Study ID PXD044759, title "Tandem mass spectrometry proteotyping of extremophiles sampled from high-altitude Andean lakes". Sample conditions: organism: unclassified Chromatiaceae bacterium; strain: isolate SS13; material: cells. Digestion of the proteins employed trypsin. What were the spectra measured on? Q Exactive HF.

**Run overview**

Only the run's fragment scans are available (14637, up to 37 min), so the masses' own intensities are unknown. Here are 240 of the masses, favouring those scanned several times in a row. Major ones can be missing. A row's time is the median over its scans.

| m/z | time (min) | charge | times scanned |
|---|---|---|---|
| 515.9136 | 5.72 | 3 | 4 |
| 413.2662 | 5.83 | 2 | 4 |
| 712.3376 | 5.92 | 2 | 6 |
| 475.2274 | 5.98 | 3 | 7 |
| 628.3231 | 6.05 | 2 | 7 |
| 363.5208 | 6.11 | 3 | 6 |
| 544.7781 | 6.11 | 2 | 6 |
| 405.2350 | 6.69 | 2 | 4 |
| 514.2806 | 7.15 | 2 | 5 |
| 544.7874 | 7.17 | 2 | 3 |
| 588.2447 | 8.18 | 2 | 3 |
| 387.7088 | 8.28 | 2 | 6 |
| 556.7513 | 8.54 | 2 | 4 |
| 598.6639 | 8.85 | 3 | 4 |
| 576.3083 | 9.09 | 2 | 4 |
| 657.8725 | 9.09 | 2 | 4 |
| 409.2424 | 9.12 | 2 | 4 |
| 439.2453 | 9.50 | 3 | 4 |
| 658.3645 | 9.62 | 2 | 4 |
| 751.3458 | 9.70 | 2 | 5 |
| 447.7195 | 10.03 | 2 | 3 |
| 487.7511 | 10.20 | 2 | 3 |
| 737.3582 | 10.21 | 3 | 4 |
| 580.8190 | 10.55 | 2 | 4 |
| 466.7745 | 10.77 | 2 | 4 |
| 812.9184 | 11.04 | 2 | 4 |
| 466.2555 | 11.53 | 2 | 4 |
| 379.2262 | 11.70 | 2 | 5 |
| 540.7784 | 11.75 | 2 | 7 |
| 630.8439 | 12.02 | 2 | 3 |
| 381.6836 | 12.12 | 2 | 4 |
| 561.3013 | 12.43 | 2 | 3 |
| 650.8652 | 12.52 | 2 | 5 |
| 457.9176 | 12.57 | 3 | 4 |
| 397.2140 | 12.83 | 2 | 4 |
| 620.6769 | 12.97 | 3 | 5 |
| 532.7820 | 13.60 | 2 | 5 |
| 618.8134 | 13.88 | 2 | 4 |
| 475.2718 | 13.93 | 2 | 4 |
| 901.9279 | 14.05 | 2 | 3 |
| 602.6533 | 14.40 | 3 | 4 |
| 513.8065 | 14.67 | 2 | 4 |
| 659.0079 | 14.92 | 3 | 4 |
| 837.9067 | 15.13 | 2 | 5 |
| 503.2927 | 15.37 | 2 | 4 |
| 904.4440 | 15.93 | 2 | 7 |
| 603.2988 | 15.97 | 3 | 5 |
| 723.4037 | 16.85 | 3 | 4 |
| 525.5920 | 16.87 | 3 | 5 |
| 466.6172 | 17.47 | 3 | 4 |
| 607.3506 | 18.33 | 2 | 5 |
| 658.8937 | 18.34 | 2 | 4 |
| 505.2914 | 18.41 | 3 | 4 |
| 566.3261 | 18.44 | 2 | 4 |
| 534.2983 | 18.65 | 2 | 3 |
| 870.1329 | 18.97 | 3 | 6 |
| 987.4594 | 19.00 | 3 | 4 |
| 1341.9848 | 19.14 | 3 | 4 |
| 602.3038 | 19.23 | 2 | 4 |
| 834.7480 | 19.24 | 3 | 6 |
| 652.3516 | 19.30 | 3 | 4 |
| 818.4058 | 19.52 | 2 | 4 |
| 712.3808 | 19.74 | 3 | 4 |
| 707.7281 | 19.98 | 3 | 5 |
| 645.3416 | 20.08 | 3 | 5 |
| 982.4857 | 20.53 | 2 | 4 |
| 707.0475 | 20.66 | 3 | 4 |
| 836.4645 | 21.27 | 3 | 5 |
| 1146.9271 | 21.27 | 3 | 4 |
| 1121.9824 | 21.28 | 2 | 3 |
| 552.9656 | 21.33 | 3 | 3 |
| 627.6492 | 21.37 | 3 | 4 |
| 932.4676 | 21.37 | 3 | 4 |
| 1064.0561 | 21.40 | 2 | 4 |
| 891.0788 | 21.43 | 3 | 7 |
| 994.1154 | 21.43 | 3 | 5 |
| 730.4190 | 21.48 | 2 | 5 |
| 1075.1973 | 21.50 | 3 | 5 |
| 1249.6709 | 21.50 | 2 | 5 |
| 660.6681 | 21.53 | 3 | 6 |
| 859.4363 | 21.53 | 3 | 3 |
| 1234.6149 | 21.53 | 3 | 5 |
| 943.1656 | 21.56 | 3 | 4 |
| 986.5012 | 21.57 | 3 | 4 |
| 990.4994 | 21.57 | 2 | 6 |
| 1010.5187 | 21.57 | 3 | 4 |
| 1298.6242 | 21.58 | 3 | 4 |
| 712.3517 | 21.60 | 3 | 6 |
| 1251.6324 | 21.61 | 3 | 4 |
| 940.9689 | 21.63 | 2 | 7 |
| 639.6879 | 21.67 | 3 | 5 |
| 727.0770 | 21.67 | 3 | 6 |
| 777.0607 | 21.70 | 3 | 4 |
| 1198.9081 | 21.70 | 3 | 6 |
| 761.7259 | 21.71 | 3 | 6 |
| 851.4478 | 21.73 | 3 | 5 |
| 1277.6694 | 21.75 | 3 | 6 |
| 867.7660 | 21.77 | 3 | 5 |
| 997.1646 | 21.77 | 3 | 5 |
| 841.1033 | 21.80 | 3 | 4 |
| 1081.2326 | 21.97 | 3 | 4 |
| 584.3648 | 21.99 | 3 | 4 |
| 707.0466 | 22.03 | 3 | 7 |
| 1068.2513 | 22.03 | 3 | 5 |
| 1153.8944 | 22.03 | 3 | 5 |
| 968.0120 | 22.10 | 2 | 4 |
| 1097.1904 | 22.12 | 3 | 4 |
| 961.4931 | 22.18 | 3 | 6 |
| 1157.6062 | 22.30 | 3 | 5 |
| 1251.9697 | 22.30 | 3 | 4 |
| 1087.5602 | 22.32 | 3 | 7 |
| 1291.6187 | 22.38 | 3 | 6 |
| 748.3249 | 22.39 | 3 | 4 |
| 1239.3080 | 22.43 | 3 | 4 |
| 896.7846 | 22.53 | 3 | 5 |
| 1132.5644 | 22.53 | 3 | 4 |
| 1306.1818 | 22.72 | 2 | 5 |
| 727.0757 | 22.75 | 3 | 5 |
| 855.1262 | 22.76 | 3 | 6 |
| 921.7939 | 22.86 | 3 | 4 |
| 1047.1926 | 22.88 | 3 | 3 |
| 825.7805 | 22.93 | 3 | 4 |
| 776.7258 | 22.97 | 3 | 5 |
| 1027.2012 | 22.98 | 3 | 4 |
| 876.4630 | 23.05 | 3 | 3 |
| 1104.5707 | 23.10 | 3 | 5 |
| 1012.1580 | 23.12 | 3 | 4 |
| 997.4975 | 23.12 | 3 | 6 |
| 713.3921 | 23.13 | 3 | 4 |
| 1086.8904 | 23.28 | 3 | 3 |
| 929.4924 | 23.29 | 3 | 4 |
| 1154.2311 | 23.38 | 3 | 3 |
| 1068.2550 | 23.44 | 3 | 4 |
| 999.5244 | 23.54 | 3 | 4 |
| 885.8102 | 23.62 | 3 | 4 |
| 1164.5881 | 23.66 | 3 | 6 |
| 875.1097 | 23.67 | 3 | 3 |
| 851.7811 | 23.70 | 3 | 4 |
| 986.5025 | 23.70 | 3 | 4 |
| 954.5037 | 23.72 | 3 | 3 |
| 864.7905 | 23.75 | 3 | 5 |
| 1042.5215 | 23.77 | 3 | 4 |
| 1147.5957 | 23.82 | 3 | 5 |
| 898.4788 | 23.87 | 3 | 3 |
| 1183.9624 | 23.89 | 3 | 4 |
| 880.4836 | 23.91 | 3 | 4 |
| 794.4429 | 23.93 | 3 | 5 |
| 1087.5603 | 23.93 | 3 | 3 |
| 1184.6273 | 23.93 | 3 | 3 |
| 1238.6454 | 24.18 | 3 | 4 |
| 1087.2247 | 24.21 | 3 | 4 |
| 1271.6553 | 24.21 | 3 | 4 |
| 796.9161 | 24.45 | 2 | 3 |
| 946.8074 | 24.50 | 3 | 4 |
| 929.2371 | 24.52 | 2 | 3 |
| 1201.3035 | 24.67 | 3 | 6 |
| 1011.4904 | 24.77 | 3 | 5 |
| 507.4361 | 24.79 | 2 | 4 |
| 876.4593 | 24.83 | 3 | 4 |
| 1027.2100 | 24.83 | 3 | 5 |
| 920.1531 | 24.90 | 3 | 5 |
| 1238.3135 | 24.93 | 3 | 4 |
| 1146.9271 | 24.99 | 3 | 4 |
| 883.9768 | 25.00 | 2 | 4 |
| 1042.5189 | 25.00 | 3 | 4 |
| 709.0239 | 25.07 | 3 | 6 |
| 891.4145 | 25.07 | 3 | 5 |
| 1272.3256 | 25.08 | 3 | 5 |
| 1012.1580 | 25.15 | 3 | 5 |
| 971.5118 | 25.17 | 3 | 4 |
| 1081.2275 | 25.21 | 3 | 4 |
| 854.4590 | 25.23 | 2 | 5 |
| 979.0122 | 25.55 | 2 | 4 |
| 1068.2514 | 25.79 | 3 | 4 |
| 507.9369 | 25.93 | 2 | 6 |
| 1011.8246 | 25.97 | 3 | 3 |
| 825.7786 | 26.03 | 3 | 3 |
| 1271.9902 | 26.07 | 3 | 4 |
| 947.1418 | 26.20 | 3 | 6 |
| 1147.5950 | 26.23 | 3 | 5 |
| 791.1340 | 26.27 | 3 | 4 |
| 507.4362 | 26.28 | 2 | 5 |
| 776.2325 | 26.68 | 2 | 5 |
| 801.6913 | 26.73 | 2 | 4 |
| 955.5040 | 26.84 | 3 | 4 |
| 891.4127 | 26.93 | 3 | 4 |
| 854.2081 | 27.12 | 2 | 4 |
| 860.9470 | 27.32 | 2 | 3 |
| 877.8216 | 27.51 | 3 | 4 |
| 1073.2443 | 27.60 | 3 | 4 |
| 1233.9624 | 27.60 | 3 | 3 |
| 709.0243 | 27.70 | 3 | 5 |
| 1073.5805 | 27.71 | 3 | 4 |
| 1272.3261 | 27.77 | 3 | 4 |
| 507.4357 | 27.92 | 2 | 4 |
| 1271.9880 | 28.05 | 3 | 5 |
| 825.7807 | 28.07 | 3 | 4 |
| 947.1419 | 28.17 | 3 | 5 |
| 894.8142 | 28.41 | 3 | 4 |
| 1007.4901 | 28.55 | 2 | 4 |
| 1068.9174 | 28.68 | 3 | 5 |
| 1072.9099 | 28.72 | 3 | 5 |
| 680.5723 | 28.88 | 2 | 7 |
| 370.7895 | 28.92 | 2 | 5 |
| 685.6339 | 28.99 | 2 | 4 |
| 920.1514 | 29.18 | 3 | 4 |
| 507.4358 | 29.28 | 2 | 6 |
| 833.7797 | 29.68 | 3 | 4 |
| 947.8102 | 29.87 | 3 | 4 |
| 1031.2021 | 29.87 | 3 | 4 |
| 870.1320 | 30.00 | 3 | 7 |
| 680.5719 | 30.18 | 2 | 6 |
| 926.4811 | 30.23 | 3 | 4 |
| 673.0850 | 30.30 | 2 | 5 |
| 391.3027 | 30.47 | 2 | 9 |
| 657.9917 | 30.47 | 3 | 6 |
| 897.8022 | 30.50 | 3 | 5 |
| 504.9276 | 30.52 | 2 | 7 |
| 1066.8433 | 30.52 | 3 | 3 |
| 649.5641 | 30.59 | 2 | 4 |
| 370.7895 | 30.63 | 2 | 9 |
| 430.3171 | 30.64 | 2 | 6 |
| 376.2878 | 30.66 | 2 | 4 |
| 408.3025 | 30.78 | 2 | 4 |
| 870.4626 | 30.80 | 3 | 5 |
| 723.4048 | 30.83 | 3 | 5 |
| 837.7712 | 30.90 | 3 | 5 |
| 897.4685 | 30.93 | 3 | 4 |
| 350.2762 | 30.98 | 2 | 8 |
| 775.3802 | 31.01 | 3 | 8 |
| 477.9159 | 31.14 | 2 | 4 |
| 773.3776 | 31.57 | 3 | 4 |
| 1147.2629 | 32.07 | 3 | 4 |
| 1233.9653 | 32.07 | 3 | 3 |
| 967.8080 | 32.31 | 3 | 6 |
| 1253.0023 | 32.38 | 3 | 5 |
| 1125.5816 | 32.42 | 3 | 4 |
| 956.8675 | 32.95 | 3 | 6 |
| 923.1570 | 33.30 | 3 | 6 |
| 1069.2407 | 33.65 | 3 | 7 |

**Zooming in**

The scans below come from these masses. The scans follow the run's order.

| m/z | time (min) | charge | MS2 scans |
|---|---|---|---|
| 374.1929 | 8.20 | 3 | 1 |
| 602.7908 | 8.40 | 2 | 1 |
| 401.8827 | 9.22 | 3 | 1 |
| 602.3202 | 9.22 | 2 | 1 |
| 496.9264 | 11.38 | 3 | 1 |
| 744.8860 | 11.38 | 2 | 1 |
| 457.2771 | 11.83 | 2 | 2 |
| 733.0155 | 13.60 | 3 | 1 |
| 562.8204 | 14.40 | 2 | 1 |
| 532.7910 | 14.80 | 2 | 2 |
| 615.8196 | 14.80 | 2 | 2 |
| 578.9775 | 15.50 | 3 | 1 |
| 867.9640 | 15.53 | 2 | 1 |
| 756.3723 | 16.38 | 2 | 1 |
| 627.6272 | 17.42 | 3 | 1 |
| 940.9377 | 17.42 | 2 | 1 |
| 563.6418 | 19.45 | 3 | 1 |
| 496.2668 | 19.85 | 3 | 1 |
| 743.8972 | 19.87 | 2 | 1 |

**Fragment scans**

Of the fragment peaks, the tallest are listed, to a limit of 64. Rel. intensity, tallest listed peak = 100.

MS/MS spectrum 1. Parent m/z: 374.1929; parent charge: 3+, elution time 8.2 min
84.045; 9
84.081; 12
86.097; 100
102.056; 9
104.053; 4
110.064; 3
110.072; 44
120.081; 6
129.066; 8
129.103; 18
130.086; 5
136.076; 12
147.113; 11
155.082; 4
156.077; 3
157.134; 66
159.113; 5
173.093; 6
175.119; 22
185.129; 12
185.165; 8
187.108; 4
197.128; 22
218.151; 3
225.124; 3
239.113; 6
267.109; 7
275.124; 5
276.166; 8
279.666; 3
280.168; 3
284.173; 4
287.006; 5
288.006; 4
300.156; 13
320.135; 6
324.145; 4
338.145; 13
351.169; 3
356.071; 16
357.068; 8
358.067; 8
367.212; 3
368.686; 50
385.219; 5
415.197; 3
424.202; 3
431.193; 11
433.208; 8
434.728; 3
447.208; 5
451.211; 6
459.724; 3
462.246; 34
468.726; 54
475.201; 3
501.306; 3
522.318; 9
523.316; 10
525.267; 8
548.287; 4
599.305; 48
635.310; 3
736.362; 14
Peptide candidates:
#1 ALAEHHWTR (99%)
Peak identities:
175.119	y1
276.166	y2
462.246	y3
599.305	y4
300.156	y4++
736.362	y5
368.686	y5++
433.208	y6++
468.726	y7++
525.267	y8++
185.129	b2
424.202	y6-H2O++
459.724	y7-H2O++
157.134	a2
239.113	internal EH-CO
267.109	internal EH
275.124	internal HH
320.135	internal AEH-H2O
324.145	internal HW
338.145	internal AEH
475.201	internal AEHH
84.045	imm(E-H2O)
86.097	imm(L/I)
102.056	imm(E)
110.072	imm(H)

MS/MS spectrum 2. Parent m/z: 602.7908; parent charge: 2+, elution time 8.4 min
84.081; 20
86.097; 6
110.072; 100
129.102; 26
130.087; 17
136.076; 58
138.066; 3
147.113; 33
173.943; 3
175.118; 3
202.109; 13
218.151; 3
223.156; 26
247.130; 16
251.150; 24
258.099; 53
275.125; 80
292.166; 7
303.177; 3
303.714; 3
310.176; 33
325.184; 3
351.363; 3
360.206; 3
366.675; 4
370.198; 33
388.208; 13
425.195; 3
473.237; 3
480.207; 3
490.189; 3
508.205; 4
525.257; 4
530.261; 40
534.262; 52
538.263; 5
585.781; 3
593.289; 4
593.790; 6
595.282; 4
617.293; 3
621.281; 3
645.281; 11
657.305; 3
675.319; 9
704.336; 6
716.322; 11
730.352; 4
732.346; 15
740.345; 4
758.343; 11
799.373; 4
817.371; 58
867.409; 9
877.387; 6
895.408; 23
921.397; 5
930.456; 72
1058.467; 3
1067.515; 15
Peptide candidates:
#1 HHITADGYYK (99%)
Peak identities:
147.113	y1
310.176	y2
473.237	y3
530.261	y4
645.281	y5
716.322	y6
817.371	y7
930.456	y8
1067.515	y9
534.262	y9++
275.125	b2
388.208	b3
675.319	b6
732.346	b7
366.675	b7++
895.408	b8
1058.467	b9
129.102	y1-H2O
130.087	y1-NH3
292.166	y2-H2O
525.257	y9-H2O++
370.198	b3-H2O
657.305	b6-H2O
877.387	b8-H2O
247.130	a2
867.409	a8
593.790	p-H2O++
223.156	internal HI-CO
251.150	internal HI
84.081	imm(K-NH3)
86.097	imm(L/I)
110.072	imm(H)
136.076	imm(Y)

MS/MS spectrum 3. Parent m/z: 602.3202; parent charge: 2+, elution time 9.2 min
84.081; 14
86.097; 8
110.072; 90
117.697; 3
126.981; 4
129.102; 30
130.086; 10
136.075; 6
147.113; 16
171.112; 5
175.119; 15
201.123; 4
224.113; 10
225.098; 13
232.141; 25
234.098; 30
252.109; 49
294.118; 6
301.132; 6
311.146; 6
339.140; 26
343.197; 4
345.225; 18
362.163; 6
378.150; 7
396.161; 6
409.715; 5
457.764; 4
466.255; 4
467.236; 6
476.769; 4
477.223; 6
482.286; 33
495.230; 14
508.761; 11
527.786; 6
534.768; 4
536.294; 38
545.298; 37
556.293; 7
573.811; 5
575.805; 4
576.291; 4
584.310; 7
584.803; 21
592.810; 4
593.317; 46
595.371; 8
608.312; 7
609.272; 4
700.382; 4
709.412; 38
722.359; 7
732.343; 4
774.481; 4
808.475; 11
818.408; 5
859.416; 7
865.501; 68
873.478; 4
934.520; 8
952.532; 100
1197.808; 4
Peptide candidates:
#1 GGHSGVNIHLGR (99%)
Peak identities:
175.119	y1
232.141	y2
345.225	y3
482.286	y4
595.371	y5
709.412	y6
808.475	y7
865.501	y8
952.532	y9
476.769	y9++
545.298	y10++
573.811	y11++
252.109	b3
339.140	b4
396.161	b5
495.230	b6
609.272	b7
722.359	b8
859.416	b9
934.520	y9-H2O
536.294	y10-H2O++
234.098	b3-H2O
378.150	b5-H2O
477.223	b6-H2O
224.113	a3
311.146	a4
467.236	a6
593.317	p-H2O++
171.112	internal LG
225.098	internal HS
86.097	imm(L/I)
110.072	imm(H)

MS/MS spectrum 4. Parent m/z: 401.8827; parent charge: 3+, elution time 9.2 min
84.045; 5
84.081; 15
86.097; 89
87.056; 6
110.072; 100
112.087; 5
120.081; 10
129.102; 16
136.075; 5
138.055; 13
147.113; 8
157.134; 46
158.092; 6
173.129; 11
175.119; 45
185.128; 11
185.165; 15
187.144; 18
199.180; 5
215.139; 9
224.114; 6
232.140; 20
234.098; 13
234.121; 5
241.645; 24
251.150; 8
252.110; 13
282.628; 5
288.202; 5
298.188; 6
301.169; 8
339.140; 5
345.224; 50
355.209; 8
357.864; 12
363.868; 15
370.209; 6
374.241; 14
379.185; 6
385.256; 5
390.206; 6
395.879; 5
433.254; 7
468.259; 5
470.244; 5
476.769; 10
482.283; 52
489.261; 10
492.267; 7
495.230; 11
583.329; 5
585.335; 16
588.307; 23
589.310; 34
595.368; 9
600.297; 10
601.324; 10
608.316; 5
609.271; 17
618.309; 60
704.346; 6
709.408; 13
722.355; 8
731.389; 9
The same neutral mass as scan 3, in a different charge state and at about the same time. The peaks in common include that scan's b8, y1, y2, y3, y4, y5, y6 and y9++.
Peptide candidates:
#1 GGHSGVNIHLGR (99%)
Peak identities:
175.119	y1
232.140	y2
345.224	y3
482.283	y4
241.645	y4++
595.368	y5
298.188	y5++
709.408	y6
355.209	y6++
433.254	y8++
476.769	y9++
363.868	y10+++
252.110	b3
339.140	b4
495.230	b6
609.271	b7
722.355	b8
158.092	y1-NH3
468.259	y9-NH3++
234.098	b3-H2O
704.346	b8-H2O
87.056	a2
224.114	a3
395.879	p-H2O+++
251.150	internal IH
86.097	imm(L/I)
110.072	imm(H)
112.087	imm(R-NH3)

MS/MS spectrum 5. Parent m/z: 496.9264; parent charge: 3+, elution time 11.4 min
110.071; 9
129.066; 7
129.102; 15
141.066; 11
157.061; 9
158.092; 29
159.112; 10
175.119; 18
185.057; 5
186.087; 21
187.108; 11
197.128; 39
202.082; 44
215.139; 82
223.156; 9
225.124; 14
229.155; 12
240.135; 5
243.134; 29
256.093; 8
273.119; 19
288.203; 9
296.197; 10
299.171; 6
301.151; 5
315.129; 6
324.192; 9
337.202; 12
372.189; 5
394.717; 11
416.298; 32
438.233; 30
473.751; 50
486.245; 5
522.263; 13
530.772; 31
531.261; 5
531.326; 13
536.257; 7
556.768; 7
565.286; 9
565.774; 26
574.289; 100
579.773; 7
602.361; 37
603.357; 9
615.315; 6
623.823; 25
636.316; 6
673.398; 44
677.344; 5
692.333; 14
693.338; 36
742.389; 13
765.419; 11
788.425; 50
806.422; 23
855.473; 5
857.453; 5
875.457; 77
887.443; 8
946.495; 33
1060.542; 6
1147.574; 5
Peptide candidates:
#1 ELVSNASDAADKLR (99%)
Peak identities:
175.119	y1
288.203	y2
416.298	y3
531.326	y4
602.361	y5
673.398	y6
337.202	y6++
788.425	y7
394.717	y7++
875.457	y8
438.233	y8++
946.495	y9
473.751	y9++
1060.542	y10
530.772	y10++
1147.574	y11
574.289	y11++
623.823	y12++
243.134	b2
158.092	y1-NH3
857.453	y8-H2O
522.263	y10-NH3++
565.286	y11-H2O++
565.774	y11-NH3++
615.315	y12-NH3++
225.124	b2-H2O
324.192	b3-H2O
215.139	a2
159.112	internal VS-CO
186.087	internal NA
187.108	internal VS
202.082	internal SN
273.119	internal SNA
301.151	internal VSN
372.189	internal VSNA

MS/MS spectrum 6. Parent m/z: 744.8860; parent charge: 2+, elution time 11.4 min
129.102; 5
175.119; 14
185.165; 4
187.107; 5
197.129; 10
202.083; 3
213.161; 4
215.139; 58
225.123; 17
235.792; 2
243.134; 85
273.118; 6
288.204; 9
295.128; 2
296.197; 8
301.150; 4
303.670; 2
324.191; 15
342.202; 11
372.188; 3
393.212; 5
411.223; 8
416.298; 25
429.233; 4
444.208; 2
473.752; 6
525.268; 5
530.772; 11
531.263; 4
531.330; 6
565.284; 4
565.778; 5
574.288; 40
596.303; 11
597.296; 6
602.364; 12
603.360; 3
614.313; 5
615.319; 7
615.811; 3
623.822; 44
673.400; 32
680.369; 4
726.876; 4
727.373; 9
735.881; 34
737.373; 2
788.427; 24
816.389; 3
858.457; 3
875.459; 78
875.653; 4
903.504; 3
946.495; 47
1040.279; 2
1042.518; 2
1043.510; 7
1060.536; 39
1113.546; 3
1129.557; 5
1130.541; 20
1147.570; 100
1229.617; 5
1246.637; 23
Same neutral mass as scan 5, at another charge and at about the same time. Shared peaks include that scan's y8, y9, y9++, y10, y10++, y11, y11++ and y12++.
Peptide candidates:
#1 ELVSNASDAADKLR (99%)
Peak identities:
175.119	y1
288.204	y2
416.298	y3
531.330	y4
602.364	y5
673.400	y6
788.427	y7
875.459	y8
946.495	y9
473.752	y9++
1060.536	y10
530.772	y10++
1147.570	y11
574.288	y11++
1246.637	y12
623.822	y12++
680.369	y13++
243.134	b2
342.202	b3
429.233	b4
614.313	b6
1042.518	y10-H2O
1043.510	y10-NH3
1129.557	y11-H2O
1130.541	y11-NH3
565.284	y11-H2O++
565.778	y11-NH3++
1229.617	y12-NH3
225.123	b2-H2O
324.191	b3-H2O
411.223	b4-H2O
525.268	b5-H2O
596.303	b6-H2O
215.139	a2
735.881	p-H2O++
185.165	internal LV-CO
187.107	internal VS
202.083	internal SN
213.161	internal LV
273.118	internal SNA
301.150	internal VSN
372.188	internal VSNA

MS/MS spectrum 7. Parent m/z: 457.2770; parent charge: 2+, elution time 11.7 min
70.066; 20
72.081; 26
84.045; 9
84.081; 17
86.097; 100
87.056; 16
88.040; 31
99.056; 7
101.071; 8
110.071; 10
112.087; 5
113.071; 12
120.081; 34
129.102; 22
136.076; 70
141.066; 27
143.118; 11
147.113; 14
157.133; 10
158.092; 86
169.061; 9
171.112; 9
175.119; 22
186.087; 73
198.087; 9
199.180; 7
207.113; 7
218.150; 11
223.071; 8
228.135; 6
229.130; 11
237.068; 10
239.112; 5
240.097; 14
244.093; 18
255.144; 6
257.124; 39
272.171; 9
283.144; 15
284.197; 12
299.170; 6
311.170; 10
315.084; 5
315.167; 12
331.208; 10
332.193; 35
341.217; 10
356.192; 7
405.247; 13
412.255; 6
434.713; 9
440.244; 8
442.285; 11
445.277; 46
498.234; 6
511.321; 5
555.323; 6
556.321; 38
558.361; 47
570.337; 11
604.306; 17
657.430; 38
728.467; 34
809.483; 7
Peptide candidates:
#1 NAAVLLNAK (99%)
Peak identities:
147.113	y1
218.150	y2
332.193	y3
445.277	y4
558.361	y5
657.430	y6
728.467	y7
186.087	b2
257.124	b3
356.192	b4
129.102	y1-H2O
315.167	y3-NH3
169.061	b2-NH3
239.112	b3-H2O
240.097	b3-NH3
87.056	a1
158.092	a2
229.130	a3
143.118	internal AV-CO
171.112	internal AV
228.135	internal LN
284.197	internal AVL
299.170	internal LNA
341.217	internal LLN
412.255	internal LLNA
72.081	imm(V)
84.081	imm(K-NH3)
86.097	imm(L/I)

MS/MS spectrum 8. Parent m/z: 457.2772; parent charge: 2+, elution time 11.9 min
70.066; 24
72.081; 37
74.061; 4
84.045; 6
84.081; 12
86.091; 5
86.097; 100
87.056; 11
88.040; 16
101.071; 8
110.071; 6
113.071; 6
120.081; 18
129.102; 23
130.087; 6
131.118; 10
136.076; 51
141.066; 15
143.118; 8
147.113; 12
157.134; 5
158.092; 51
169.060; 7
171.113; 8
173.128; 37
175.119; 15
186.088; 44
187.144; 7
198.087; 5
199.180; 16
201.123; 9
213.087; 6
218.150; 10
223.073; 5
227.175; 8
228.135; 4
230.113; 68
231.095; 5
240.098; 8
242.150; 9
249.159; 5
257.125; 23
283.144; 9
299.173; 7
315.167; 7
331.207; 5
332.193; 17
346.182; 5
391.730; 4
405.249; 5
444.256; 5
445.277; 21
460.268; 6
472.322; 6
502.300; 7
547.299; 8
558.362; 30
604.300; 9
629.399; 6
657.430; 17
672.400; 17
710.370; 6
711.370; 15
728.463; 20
Same precursor as scan 7 and at about the same time. Recurring here: that scan's b3, y1, y2, y3, y4, y5, y6 and y7.
Peptide candidates:
#1 NAAVLLNAK (99%)
Peak identities:
147.113	y1
218.150	y2
332.193	y3
445.277	y4
558.362	y5
657.430	y6
728.463	y7
186.088	b2
257.125	b3
129.102	y1-H2O
130.087	y1-NH3
201.123	y2-NH3
315.167	y3-NH3
169.060	b2-NH3
240.098	b3-NH3
87.056	a1
158.092	a2
143.118	internal AV-CO
171.113	internal AV
199.180	internal LL-CO
227.175	internal LL
228.135	internal LN
242.150	internal AAV
299.173	internal LNA
72.081	imm(V)
84.081	imm(K-NH3)
86.097	imm(L/I)

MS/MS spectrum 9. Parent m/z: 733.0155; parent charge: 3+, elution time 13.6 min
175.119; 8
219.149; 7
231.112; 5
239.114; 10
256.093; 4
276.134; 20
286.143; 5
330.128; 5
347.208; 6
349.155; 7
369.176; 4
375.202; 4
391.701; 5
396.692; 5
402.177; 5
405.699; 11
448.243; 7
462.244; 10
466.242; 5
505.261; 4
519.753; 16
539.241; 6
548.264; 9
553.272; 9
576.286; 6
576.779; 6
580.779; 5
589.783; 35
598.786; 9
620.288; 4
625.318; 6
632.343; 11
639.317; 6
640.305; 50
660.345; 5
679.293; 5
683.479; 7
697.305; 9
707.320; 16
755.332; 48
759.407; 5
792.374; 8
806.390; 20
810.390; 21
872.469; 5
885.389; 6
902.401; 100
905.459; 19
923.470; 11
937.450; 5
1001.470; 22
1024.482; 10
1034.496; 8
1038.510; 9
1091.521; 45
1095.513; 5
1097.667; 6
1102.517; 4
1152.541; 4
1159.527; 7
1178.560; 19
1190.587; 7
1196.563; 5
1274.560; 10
Peptide candidates:
#1 THYHGTLIDGTVFDSSYQR (99%)
Peak identities:
175.119	y1
466.242	y3
553.272	y4
640.305	y5
755.332	y6
902.401	y7
1001.470	y8
1102.517	y9
1159.527	y10
1274.560	y11
239.114	b2
402.177	b3
539.241	b4
697.305	b6
349.155	b6++
810.390	b7
405.699	b7++
923.470	b8
462.244	b8++
1038.510	b9
519.753	b9++
1095.513	b10
548.264	b10++
1196.563	b11
598.786	b11++
679.293	b6-H2O
792.374	b7-H2O
396.692	b7-H2O++
905.459	b8-H2O
1178.560	b11-H2O
589.783	b11-H2O++
639.317	b12-H2O++

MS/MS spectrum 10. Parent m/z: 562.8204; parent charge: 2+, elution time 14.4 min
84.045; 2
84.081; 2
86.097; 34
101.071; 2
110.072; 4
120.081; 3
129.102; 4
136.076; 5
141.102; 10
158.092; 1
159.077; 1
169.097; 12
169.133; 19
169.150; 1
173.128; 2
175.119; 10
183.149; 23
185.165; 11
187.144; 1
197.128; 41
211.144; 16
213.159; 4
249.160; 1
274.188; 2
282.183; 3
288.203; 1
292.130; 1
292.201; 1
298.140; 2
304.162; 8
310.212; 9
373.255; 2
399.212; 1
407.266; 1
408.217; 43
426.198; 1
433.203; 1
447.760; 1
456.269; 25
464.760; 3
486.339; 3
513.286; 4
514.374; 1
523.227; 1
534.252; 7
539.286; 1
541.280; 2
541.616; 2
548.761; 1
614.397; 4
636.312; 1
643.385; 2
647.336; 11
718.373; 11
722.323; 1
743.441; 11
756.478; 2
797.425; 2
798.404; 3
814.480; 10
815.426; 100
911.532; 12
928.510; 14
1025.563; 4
Peptide candidates:
#1 VPLPALTEER (99%)
Peak identities:
175.119	y1
304.162	y2
433.203	y3
534.252	y4
647.336	y5
718.373	y6
815.426	y7
408.217	y7++
928.510	y8
464.760	y8++
1025.563	y9
513.286	y9++
197.128	b2
310.212	b3
407.266	b4
158.092	y1-NH3
798.404	y7-NH3
399.212	y7-H2O++
292.201	b3-H2O
169.133	a2
141.102	internal PA-CO
169.097	internal PA
183.149	internal PL-CO
211.144	internal PL
282.183	internal LPA
84.045	imm(E-H2O)
86.097	imm(L/I)

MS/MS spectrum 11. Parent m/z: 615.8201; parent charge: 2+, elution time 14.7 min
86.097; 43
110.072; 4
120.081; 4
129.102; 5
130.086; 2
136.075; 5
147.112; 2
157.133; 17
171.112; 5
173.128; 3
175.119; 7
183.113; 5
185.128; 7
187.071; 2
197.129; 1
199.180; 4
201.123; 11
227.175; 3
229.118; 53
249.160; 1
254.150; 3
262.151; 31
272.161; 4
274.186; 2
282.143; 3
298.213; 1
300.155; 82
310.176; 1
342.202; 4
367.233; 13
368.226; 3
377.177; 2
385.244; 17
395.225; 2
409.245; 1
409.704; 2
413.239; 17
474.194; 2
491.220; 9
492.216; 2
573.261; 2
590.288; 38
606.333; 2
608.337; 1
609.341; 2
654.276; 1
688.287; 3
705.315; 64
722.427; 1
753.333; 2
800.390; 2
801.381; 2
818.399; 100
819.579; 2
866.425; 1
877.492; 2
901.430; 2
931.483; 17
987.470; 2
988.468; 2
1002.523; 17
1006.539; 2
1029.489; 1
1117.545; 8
Peptide candidates:
#1 LDAIIDVNDSR (99%)
Peak identities:
175.119	y1
262.151	y2
377.177	y3
491.220	y4
590.288	y5
705.315	y6
818.399	y7
409.704	y7++
931.483	y8
1002.523	y9
1117.545	y10
229.118	b2
300.155	b3
413.239	b4
474.194	y4-NH3
573.261	y5-NH3
688.287	y6-NH3
800.390	y7-H2O
282.143	b3-H2O
395.225	b4-H2O
201.123	a2
272.161	a3
385.244	a4
157.133	internal AI-CO
185.128	internal AI
187.071	internal DA
199.180	internal II-CO
227.175	internal II
298.213	internal AII
342.202	internal IID
86.097	imm(L/I)

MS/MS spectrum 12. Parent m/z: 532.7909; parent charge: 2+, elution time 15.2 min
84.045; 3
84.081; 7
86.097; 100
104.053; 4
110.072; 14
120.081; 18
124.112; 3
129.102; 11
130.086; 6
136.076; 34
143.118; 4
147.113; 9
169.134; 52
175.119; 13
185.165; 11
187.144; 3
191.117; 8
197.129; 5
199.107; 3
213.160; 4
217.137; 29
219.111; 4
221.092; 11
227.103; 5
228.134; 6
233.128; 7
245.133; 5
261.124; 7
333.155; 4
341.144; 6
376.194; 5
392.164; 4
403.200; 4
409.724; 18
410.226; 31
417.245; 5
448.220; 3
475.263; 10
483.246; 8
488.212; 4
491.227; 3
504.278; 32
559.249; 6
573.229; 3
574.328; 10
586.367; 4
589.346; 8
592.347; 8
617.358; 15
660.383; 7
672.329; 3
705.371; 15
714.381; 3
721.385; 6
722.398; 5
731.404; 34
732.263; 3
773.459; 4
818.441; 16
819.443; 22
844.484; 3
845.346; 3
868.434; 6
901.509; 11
Peptide candidates:
#1 YGINISLER (99%)
Peak identities:
175.119	y1
417.245	y3
504.278	y4
617.358	y5
731.404	y6
844.484	y7
901.509	y8
221.092	b2
448.220	b4
714.381	y6-NH3
84.045	imm(E-H2O)
86.097	imm(L/I)
136.076	imm(Y)

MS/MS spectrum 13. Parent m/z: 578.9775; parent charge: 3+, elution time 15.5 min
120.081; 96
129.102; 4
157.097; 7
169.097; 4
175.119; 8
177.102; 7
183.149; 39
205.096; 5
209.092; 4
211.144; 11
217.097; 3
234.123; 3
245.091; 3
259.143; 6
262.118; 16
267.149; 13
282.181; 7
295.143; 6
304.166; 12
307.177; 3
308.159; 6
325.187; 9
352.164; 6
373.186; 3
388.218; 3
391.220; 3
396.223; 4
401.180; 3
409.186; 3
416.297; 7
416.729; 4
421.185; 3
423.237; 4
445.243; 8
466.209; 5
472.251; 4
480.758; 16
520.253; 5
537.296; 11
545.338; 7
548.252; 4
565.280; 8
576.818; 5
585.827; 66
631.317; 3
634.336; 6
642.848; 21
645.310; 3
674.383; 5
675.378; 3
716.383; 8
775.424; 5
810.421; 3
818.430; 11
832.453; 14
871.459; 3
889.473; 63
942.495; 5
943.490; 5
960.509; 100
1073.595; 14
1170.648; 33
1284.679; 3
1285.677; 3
Peptide candidates:
#1 VGFFNPIAGGTEEKLR (99%)
Peak identities:
175.119	y1
416.297	y3
545.338	y4
674.383	y5
388.218	y6++
832.453	y7
416.729	y7++
889.473	y8
445.243	y8++
480.758	y9++
1073.595	y10
537.296	y10++
1170.648	y11
585.827	y11++
1284.679	y12
642.848	y12++
716.383	y13++
818.430	y15++
157.097	b2
304.166	b3
565.280	b5
871.459	y8-H2O
943.490	y9-NH3
472.251	y9-NH3++
576.818	y11-H2O++
634.336	y12-NH3++
548.252	b5-NH3
645.310	b6-NH3
129.102	a2
177.102	internal GF-CO
183.149	internal PI-CO
205.096	internal GF
211.144	internal PI
234.123	internal FN-CO
262.118	internal FN
267.149	internal FF-CO
282.181	internal PIA
295.143	internal FF
325.187	internal NPI
352.164	internal GFF
396.223	internal NPIA
409.186	internal FFN
466.209	internal GFFN
120.081	imm(F)
1285.677	y12 13C

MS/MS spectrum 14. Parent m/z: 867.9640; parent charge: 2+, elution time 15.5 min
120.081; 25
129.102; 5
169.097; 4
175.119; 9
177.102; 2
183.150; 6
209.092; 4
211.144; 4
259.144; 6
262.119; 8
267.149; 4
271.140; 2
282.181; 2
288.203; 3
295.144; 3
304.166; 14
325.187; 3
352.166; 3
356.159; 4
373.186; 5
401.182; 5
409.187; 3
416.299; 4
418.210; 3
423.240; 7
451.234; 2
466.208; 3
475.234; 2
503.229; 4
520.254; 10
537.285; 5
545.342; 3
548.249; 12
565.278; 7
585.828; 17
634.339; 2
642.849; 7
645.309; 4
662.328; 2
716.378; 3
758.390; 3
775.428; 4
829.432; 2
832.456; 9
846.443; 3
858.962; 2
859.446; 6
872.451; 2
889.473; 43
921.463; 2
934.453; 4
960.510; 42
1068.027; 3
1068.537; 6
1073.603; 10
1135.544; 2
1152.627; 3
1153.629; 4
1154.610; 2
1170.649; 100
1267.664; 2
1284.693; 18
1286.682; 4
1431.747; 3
Same neutral mass as scan 13, at another charge and at about the same time. Shared peaks include scan 13's y7, y8, y10, y11, y11++, y12, y12++ and y13++.
Peptide candidates:
#1 VGFFNPIAGGTEEKLR (99%)
Peak identities:
175.119	y1
288.203	y2
416.299	y3
545.342	y4
832.456	y7
889.473	y8
1073.603	y10
1170.649	y11
585.828	y11++
1284.693	y12
642.849	y12++
1431.747	y13
716.378	y13++
304.166	b3
451.234	b4
565.278	b5
662.328	b6
846.443	b8
872.451	y8-NH3
1152.627	y11-H2O
1153.629	y11-NH3
1267.664	y12-NH3
634.339	y12-NH3++
548.249	b5-NH3
645.309	b6-NH3
758.390	b7-NH3
829.432	b8-NH3
129.102	a2
423.240	a4
537.285	a5
858.962	p-H2O++
859.446	p-NH3++
183.150	internal PI-CO
211.144	internal PI
262.119	internal FN
267.149	internal FF-CO
282.181	internal PIA
295.144	internal FF
325.187	internal NPI
352.166	internal GFF
409.187	internal FFN
466.208	internal GFFN
120.081	imm(F)

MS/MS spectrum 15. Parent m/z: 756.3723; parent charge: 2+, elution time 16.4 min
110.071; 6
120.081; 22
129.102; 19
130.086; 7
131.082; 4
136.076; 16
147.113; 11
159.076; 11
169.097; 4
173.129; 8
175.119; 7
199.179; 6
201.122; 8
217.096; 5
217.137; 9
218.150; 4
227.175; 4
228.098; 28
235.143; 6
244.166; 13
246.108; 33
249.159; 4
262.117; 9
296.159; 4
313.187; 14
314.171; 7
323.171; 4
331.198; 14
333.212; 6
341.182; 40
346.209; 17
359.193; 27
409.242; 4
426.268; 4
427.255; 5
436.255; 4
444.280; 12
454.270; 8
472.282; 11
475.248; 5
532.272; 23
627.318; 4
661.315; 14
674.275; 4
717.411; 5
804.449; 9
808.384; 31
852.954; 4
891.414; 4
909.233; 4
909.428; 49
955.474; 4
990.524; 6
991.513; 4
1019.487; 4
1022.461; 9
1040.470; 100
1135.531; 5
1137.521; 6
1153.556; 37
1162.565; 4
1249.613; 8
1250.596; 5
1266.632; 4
Peptide candidates:
#1 TGSLIMTFEGEGAAK (99%)
Peak identities:
147.113	y1
218.150	y2
346.209	y4
475.248	y5
532.272	y6
661.315	y7
808.384	y8
909.428	y9
1040.470	y10
1153.556	y11
1266.632	y12
159.076	b2
246.108	b3
359.193	b4
129.102	y1-H2O
130.086	y1-NH3
201.122	y2-NH3
891.414	y9-H2O
1022.461	y10-H2O
1249.613	y12-NH3
228.098	b3-H2O
341.182	b4-H2O
454.270	b5-H2O
1019.487	b10-H2O
131.082	a2
331.198	a4
199.179	internal LI-CO
227.175	internal LI
120.081	imm(F)

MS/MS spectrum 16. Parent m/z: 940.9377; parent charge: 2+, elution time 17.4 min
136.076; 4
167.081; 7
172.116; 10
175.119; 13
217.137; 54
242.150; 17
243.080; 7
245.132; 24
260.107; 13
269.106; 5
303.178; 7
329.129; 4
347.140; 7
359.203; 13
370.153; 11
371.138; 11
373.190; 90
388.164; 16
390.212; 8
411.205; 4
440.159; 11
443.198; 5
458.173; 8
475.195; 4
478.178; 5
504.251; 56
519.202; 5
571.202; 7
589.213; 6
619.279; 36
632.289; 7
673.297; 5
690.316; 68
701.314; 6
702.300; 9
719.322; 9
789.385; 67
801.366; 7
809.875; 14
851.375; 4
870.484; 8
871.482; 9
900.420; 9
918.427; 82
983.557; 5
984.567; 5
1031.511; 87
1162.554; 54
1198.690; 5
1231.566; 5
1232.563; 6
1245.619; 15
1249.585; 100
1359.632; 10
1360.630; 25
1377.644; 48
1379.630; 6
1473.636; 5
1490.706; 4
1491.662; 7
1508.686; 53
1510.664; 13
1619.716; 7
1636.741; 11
Peptide candidates:
#1 MIQMQSMLEVADNSGAR (99%)
Peak identities:
175.119	y1
303.178	y3
390.212	y4
504.251	y5
619.279	y6
690.316	y7
789.385	y8
918.427	y9
1031.511	y10
1162.554	y11
1249.585	y12
1508.686	y14
1636.741	y15
245.132	b2
373.190	b3
632.289	b5
719.322	b6
1491.662	b13
673.297	y7-NH3
900.420	y9-H2O
1231.566	y12-H2O
1232.563	y12-NH3
1619.716	y15-NH3
809.875	y15-H2O++
701.314	b6-H2O
702.300	b6-NH3
217.137	a2
242.150	internal IQ
260.107	internal QM
329.129	internal MQS-H2O
347.140	internal MQS
388.164	internal QMQ
475.195	internal QMQS
478.178	internal MQSM

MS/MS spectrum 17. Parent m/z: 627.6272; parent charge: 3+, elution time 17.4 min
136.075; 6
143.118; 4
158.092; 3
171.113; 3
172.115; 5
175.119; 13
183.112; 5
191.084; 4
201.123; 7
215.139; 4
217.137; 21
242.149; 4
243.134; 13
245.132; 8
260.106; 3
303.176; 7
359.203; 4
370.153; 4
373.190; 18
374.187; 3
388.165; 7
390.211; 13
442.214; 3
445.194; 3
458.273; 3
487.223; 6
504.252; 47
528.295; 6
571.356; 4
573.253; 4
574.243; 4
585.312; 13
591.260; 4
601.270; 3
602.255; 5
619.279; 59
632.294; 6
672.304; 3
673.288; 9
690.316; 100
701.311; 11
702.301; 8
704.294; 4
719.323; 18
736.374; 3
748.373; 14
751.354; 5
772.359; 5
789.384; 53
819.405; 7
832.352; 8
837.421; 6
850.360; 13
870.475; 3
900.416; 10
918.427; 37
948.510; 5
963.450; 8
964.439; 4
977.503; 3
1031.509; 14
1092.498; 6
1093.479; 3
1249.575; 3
Same neutral mass as scan 16, at another charge and at about the same time. Recurring here: that scan's y4, y5, y6, y7, y8, y9, y10 and y12.
Peptide candidates:
#1 MIQMQSMLEVADNSGAR (99%)
Peak identities:
175.119	y1
303.176	y3
390.211	y4
504.252	y5
619.279	y6
690.316	y7
789.384	y8
918.427	y9
1031.509	y10
1249.575	y12
245.132	b2
373.190	b3
632.294	b5
719.323	b6
850.360	b7
963.450	b8
1092.498	b9
158.092	y1-NH3
487.223	y5-NH3
601.270	y6-H2O
602.255	y6-NH3
672.304	y7-H2O
673.288	y7-NH3
772.359	y8-NH3
900.416	y9-H2O
701.311	b6-H2O
702.301	b6-NH3
832.352	b7-H2O
217.137	a2
143.118	internal VA-CO
171.113	internal VA
215.139	internal LE-CO
242.149	internal IQ
243.134	internal LE
260.106	internal QM
388.165	internal QMQ

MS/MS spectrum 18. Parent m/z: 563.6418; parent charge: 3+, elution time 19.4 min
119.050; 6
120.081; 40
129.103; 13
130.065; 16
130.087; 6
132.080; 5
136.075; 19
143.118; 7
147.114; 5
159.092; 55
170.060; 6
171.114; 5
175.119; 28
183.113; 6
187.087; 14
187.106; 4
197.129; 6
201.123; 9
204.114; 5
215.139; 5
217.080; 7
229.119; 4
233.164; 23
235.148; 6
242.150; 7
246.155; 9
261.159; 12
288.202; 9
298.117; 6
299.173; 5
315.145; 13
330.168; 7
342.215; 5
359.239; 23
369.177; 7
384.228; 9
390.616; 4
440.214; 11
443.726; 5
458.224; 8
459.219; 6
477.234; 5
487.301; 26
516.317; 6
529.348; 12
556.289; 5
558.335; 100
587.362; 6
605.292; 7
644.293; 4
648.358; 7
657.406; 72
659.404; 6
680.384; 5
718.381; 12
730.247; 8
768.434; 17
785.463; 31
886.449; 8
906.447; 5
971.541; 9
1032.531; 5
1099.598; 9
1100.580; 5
Peptide candidates:
#1 IFSELGAWQVAQLAR (99%)
Peak identities:
175.119	y1
246.155	y2
359.239	y3
487.301	y4
558.335	y5
657.406	y6
785.463	y7
971.541	y8
1099.598	y10
261.159	b2
477.234	b4
718.381	b7
342.215	y3-NH3
768.434	y7-NH3
459.219	b4-H2O
886.449	b8-H2O
233.164	a2
143.118	internal LG-CO
171.114	internal LG
217.080	internal SE
242.150	internal QL
299.173	internal QVA
315.145	internal WQ
330.168	internal SEL
120.081	imm(F)
159.092	imm(W)

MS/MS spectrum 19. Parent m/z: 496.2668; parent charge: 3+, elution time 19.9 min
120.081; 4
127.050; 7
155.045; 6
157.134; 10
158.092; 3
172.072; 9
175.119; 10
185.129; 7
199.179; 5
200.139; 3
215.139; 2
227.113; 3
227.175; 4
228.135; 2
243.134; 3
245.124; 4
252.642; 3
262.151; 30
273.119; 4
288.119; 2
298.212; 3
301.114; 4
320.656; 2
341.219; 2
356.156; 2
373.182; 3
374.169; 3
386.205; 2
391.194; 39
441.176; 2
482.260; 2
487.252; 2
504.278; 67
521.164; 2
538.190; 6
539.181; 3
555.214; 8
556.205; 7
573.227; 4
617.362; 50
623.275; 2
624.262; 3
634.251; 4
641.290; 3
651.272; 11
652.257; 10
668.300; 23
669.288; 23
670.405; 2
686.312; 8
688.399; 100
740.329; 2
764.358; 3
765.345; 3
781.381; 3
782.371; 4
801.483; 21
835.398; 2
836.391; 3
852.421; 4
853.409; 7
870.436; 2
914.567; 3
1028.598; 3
Peptide candidates:
#1 GNTGENLLALLESR (99%)
Peak identities:
175.119	y1
262.151	y2
391.194	y3
504.278	y4
252.642	y4++
617.362	y5
688.399	y6
801.483	y7
914.567	y8
172.072	b2
273.119	b3
573.227	b6
686.312	b7
870.436	b9
158.092	y1-NH3
373.182	y3-H2O
374.169	y3-NH3
487.252	y4-NH3
155.045	b2-NH3
441.176	b5-H2O
555.214	b6-H2O
556.205	b6-NH3
668.300	b7-H2O
669.288	b7-NH3
781.381	b8-H2O
782.371	b8-NH3
852.421	b9-H2O
853.409	b9-NH3
245.124	a3
157.134	internal LA-CO
185.129	internal LA
199.179	internal LL-CO
200.139	internal NL-CO
215.139	internal LE-CO
227.175	internal LL
228.135	internal NL
243.134	internal LE
288.119	internal TGE
298.212	internal LLA
301.114	internal GEN
341.219	internal NLL

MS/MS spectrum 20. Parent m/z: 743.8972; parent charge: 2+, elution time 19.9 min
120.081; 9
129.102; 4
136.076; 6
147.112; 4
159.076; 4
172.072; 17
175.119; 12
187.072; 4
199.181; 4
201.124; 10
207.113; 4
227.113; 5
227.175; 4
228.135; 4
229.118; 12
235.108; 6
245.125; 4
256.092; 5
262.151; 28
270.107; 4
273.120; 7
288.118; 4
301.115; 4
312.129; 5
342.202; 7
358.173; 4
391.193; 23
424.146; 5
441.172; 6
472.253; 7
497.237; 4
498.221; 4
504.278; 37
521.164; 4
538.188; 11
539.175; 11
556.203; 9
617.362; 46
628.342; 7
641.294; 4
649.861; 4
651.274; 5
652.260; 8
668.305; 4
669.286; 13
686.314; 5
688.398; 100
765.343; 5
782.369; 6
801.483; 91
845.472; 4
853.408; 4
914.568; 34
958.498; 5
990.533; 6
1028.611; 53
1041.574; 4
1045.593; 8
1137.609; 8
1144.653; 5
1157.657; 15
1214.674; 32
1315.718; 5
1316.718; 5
The same neutral mass as scan 19, at another charge and at about the same time. Shared peaks include scan 19's y1, y2, y3, y4, y5, y6, y7 and y8.
Peptide candidates:
#1 GNTGENLLALLESR (99%)
Peak identities:
175.119	y1
262.151	y2
391.193	y3
504.278	y4
617.362	y5
688.398	y6
801.483	y7
914.568	y8
1028.611	y9
1157.657	y10
1214.674	y11
1315.718	y12
172.072	b2
273.120	b3
686.314	b7
256.092	b3-NH3
312.129	b4-H2O
441.172	b5-H2O
556.203	b6-NH3
668.305	b7-H2O
669.286	b7-NH3
782.369	b8-NH3
853.408	b9-NH3
245.125	a3
159.076	internal TG
187.072	internal GE
199.181	internal LL-CO
227.175	internal LL
228.135	internal NL
270.107	internal TGE-H2O
288.118	internal TGE
301.115	internal GEN
1316.718	y12 13C

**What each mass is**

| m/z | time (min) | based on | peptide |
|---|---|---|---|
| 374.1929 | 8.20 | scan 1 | ALAEHHWTR |
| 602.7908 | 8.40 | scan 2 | HHITADGYYK |
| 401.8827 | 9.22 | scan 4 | GGHSGVNIHLGR |
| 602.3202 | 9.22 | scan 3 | GGHSGVNIHLGR |
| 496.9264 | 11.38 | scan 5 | ELVSNASDAADKLR |
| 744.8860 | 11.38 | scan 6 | ELVSNASDAADKLR |
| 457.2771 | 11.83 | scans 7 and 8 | NAAVLLNAK |
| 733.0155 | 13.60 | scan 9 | THYHGTLIDGTVFDSSYQR |
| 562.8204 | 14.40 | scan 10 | VPLPALTEER |
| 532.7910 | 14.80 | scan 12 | YGINISLER |
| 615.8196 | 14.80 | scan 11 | LDAIIDVNDSR |
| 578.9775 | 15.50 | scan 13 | VGFFNPIAGGTEEKLR |
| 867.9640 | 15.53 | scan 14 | VGFFNPIAGGTEEKLR |
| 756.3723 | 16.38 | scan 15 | TGSLIMTFEGEGAAK |
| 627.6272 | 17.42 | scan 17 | MIQMQSMLEVADNSGAR |
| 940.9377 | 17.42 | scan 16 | MIQMQSMLEVADNSGAR |
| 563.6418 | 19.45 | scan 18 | IFSELGAWQVAQLAR |
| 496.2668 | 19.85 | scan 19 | GNTGENLLALLESR |
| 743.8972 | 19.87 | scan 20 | GNTGENLLALLESR |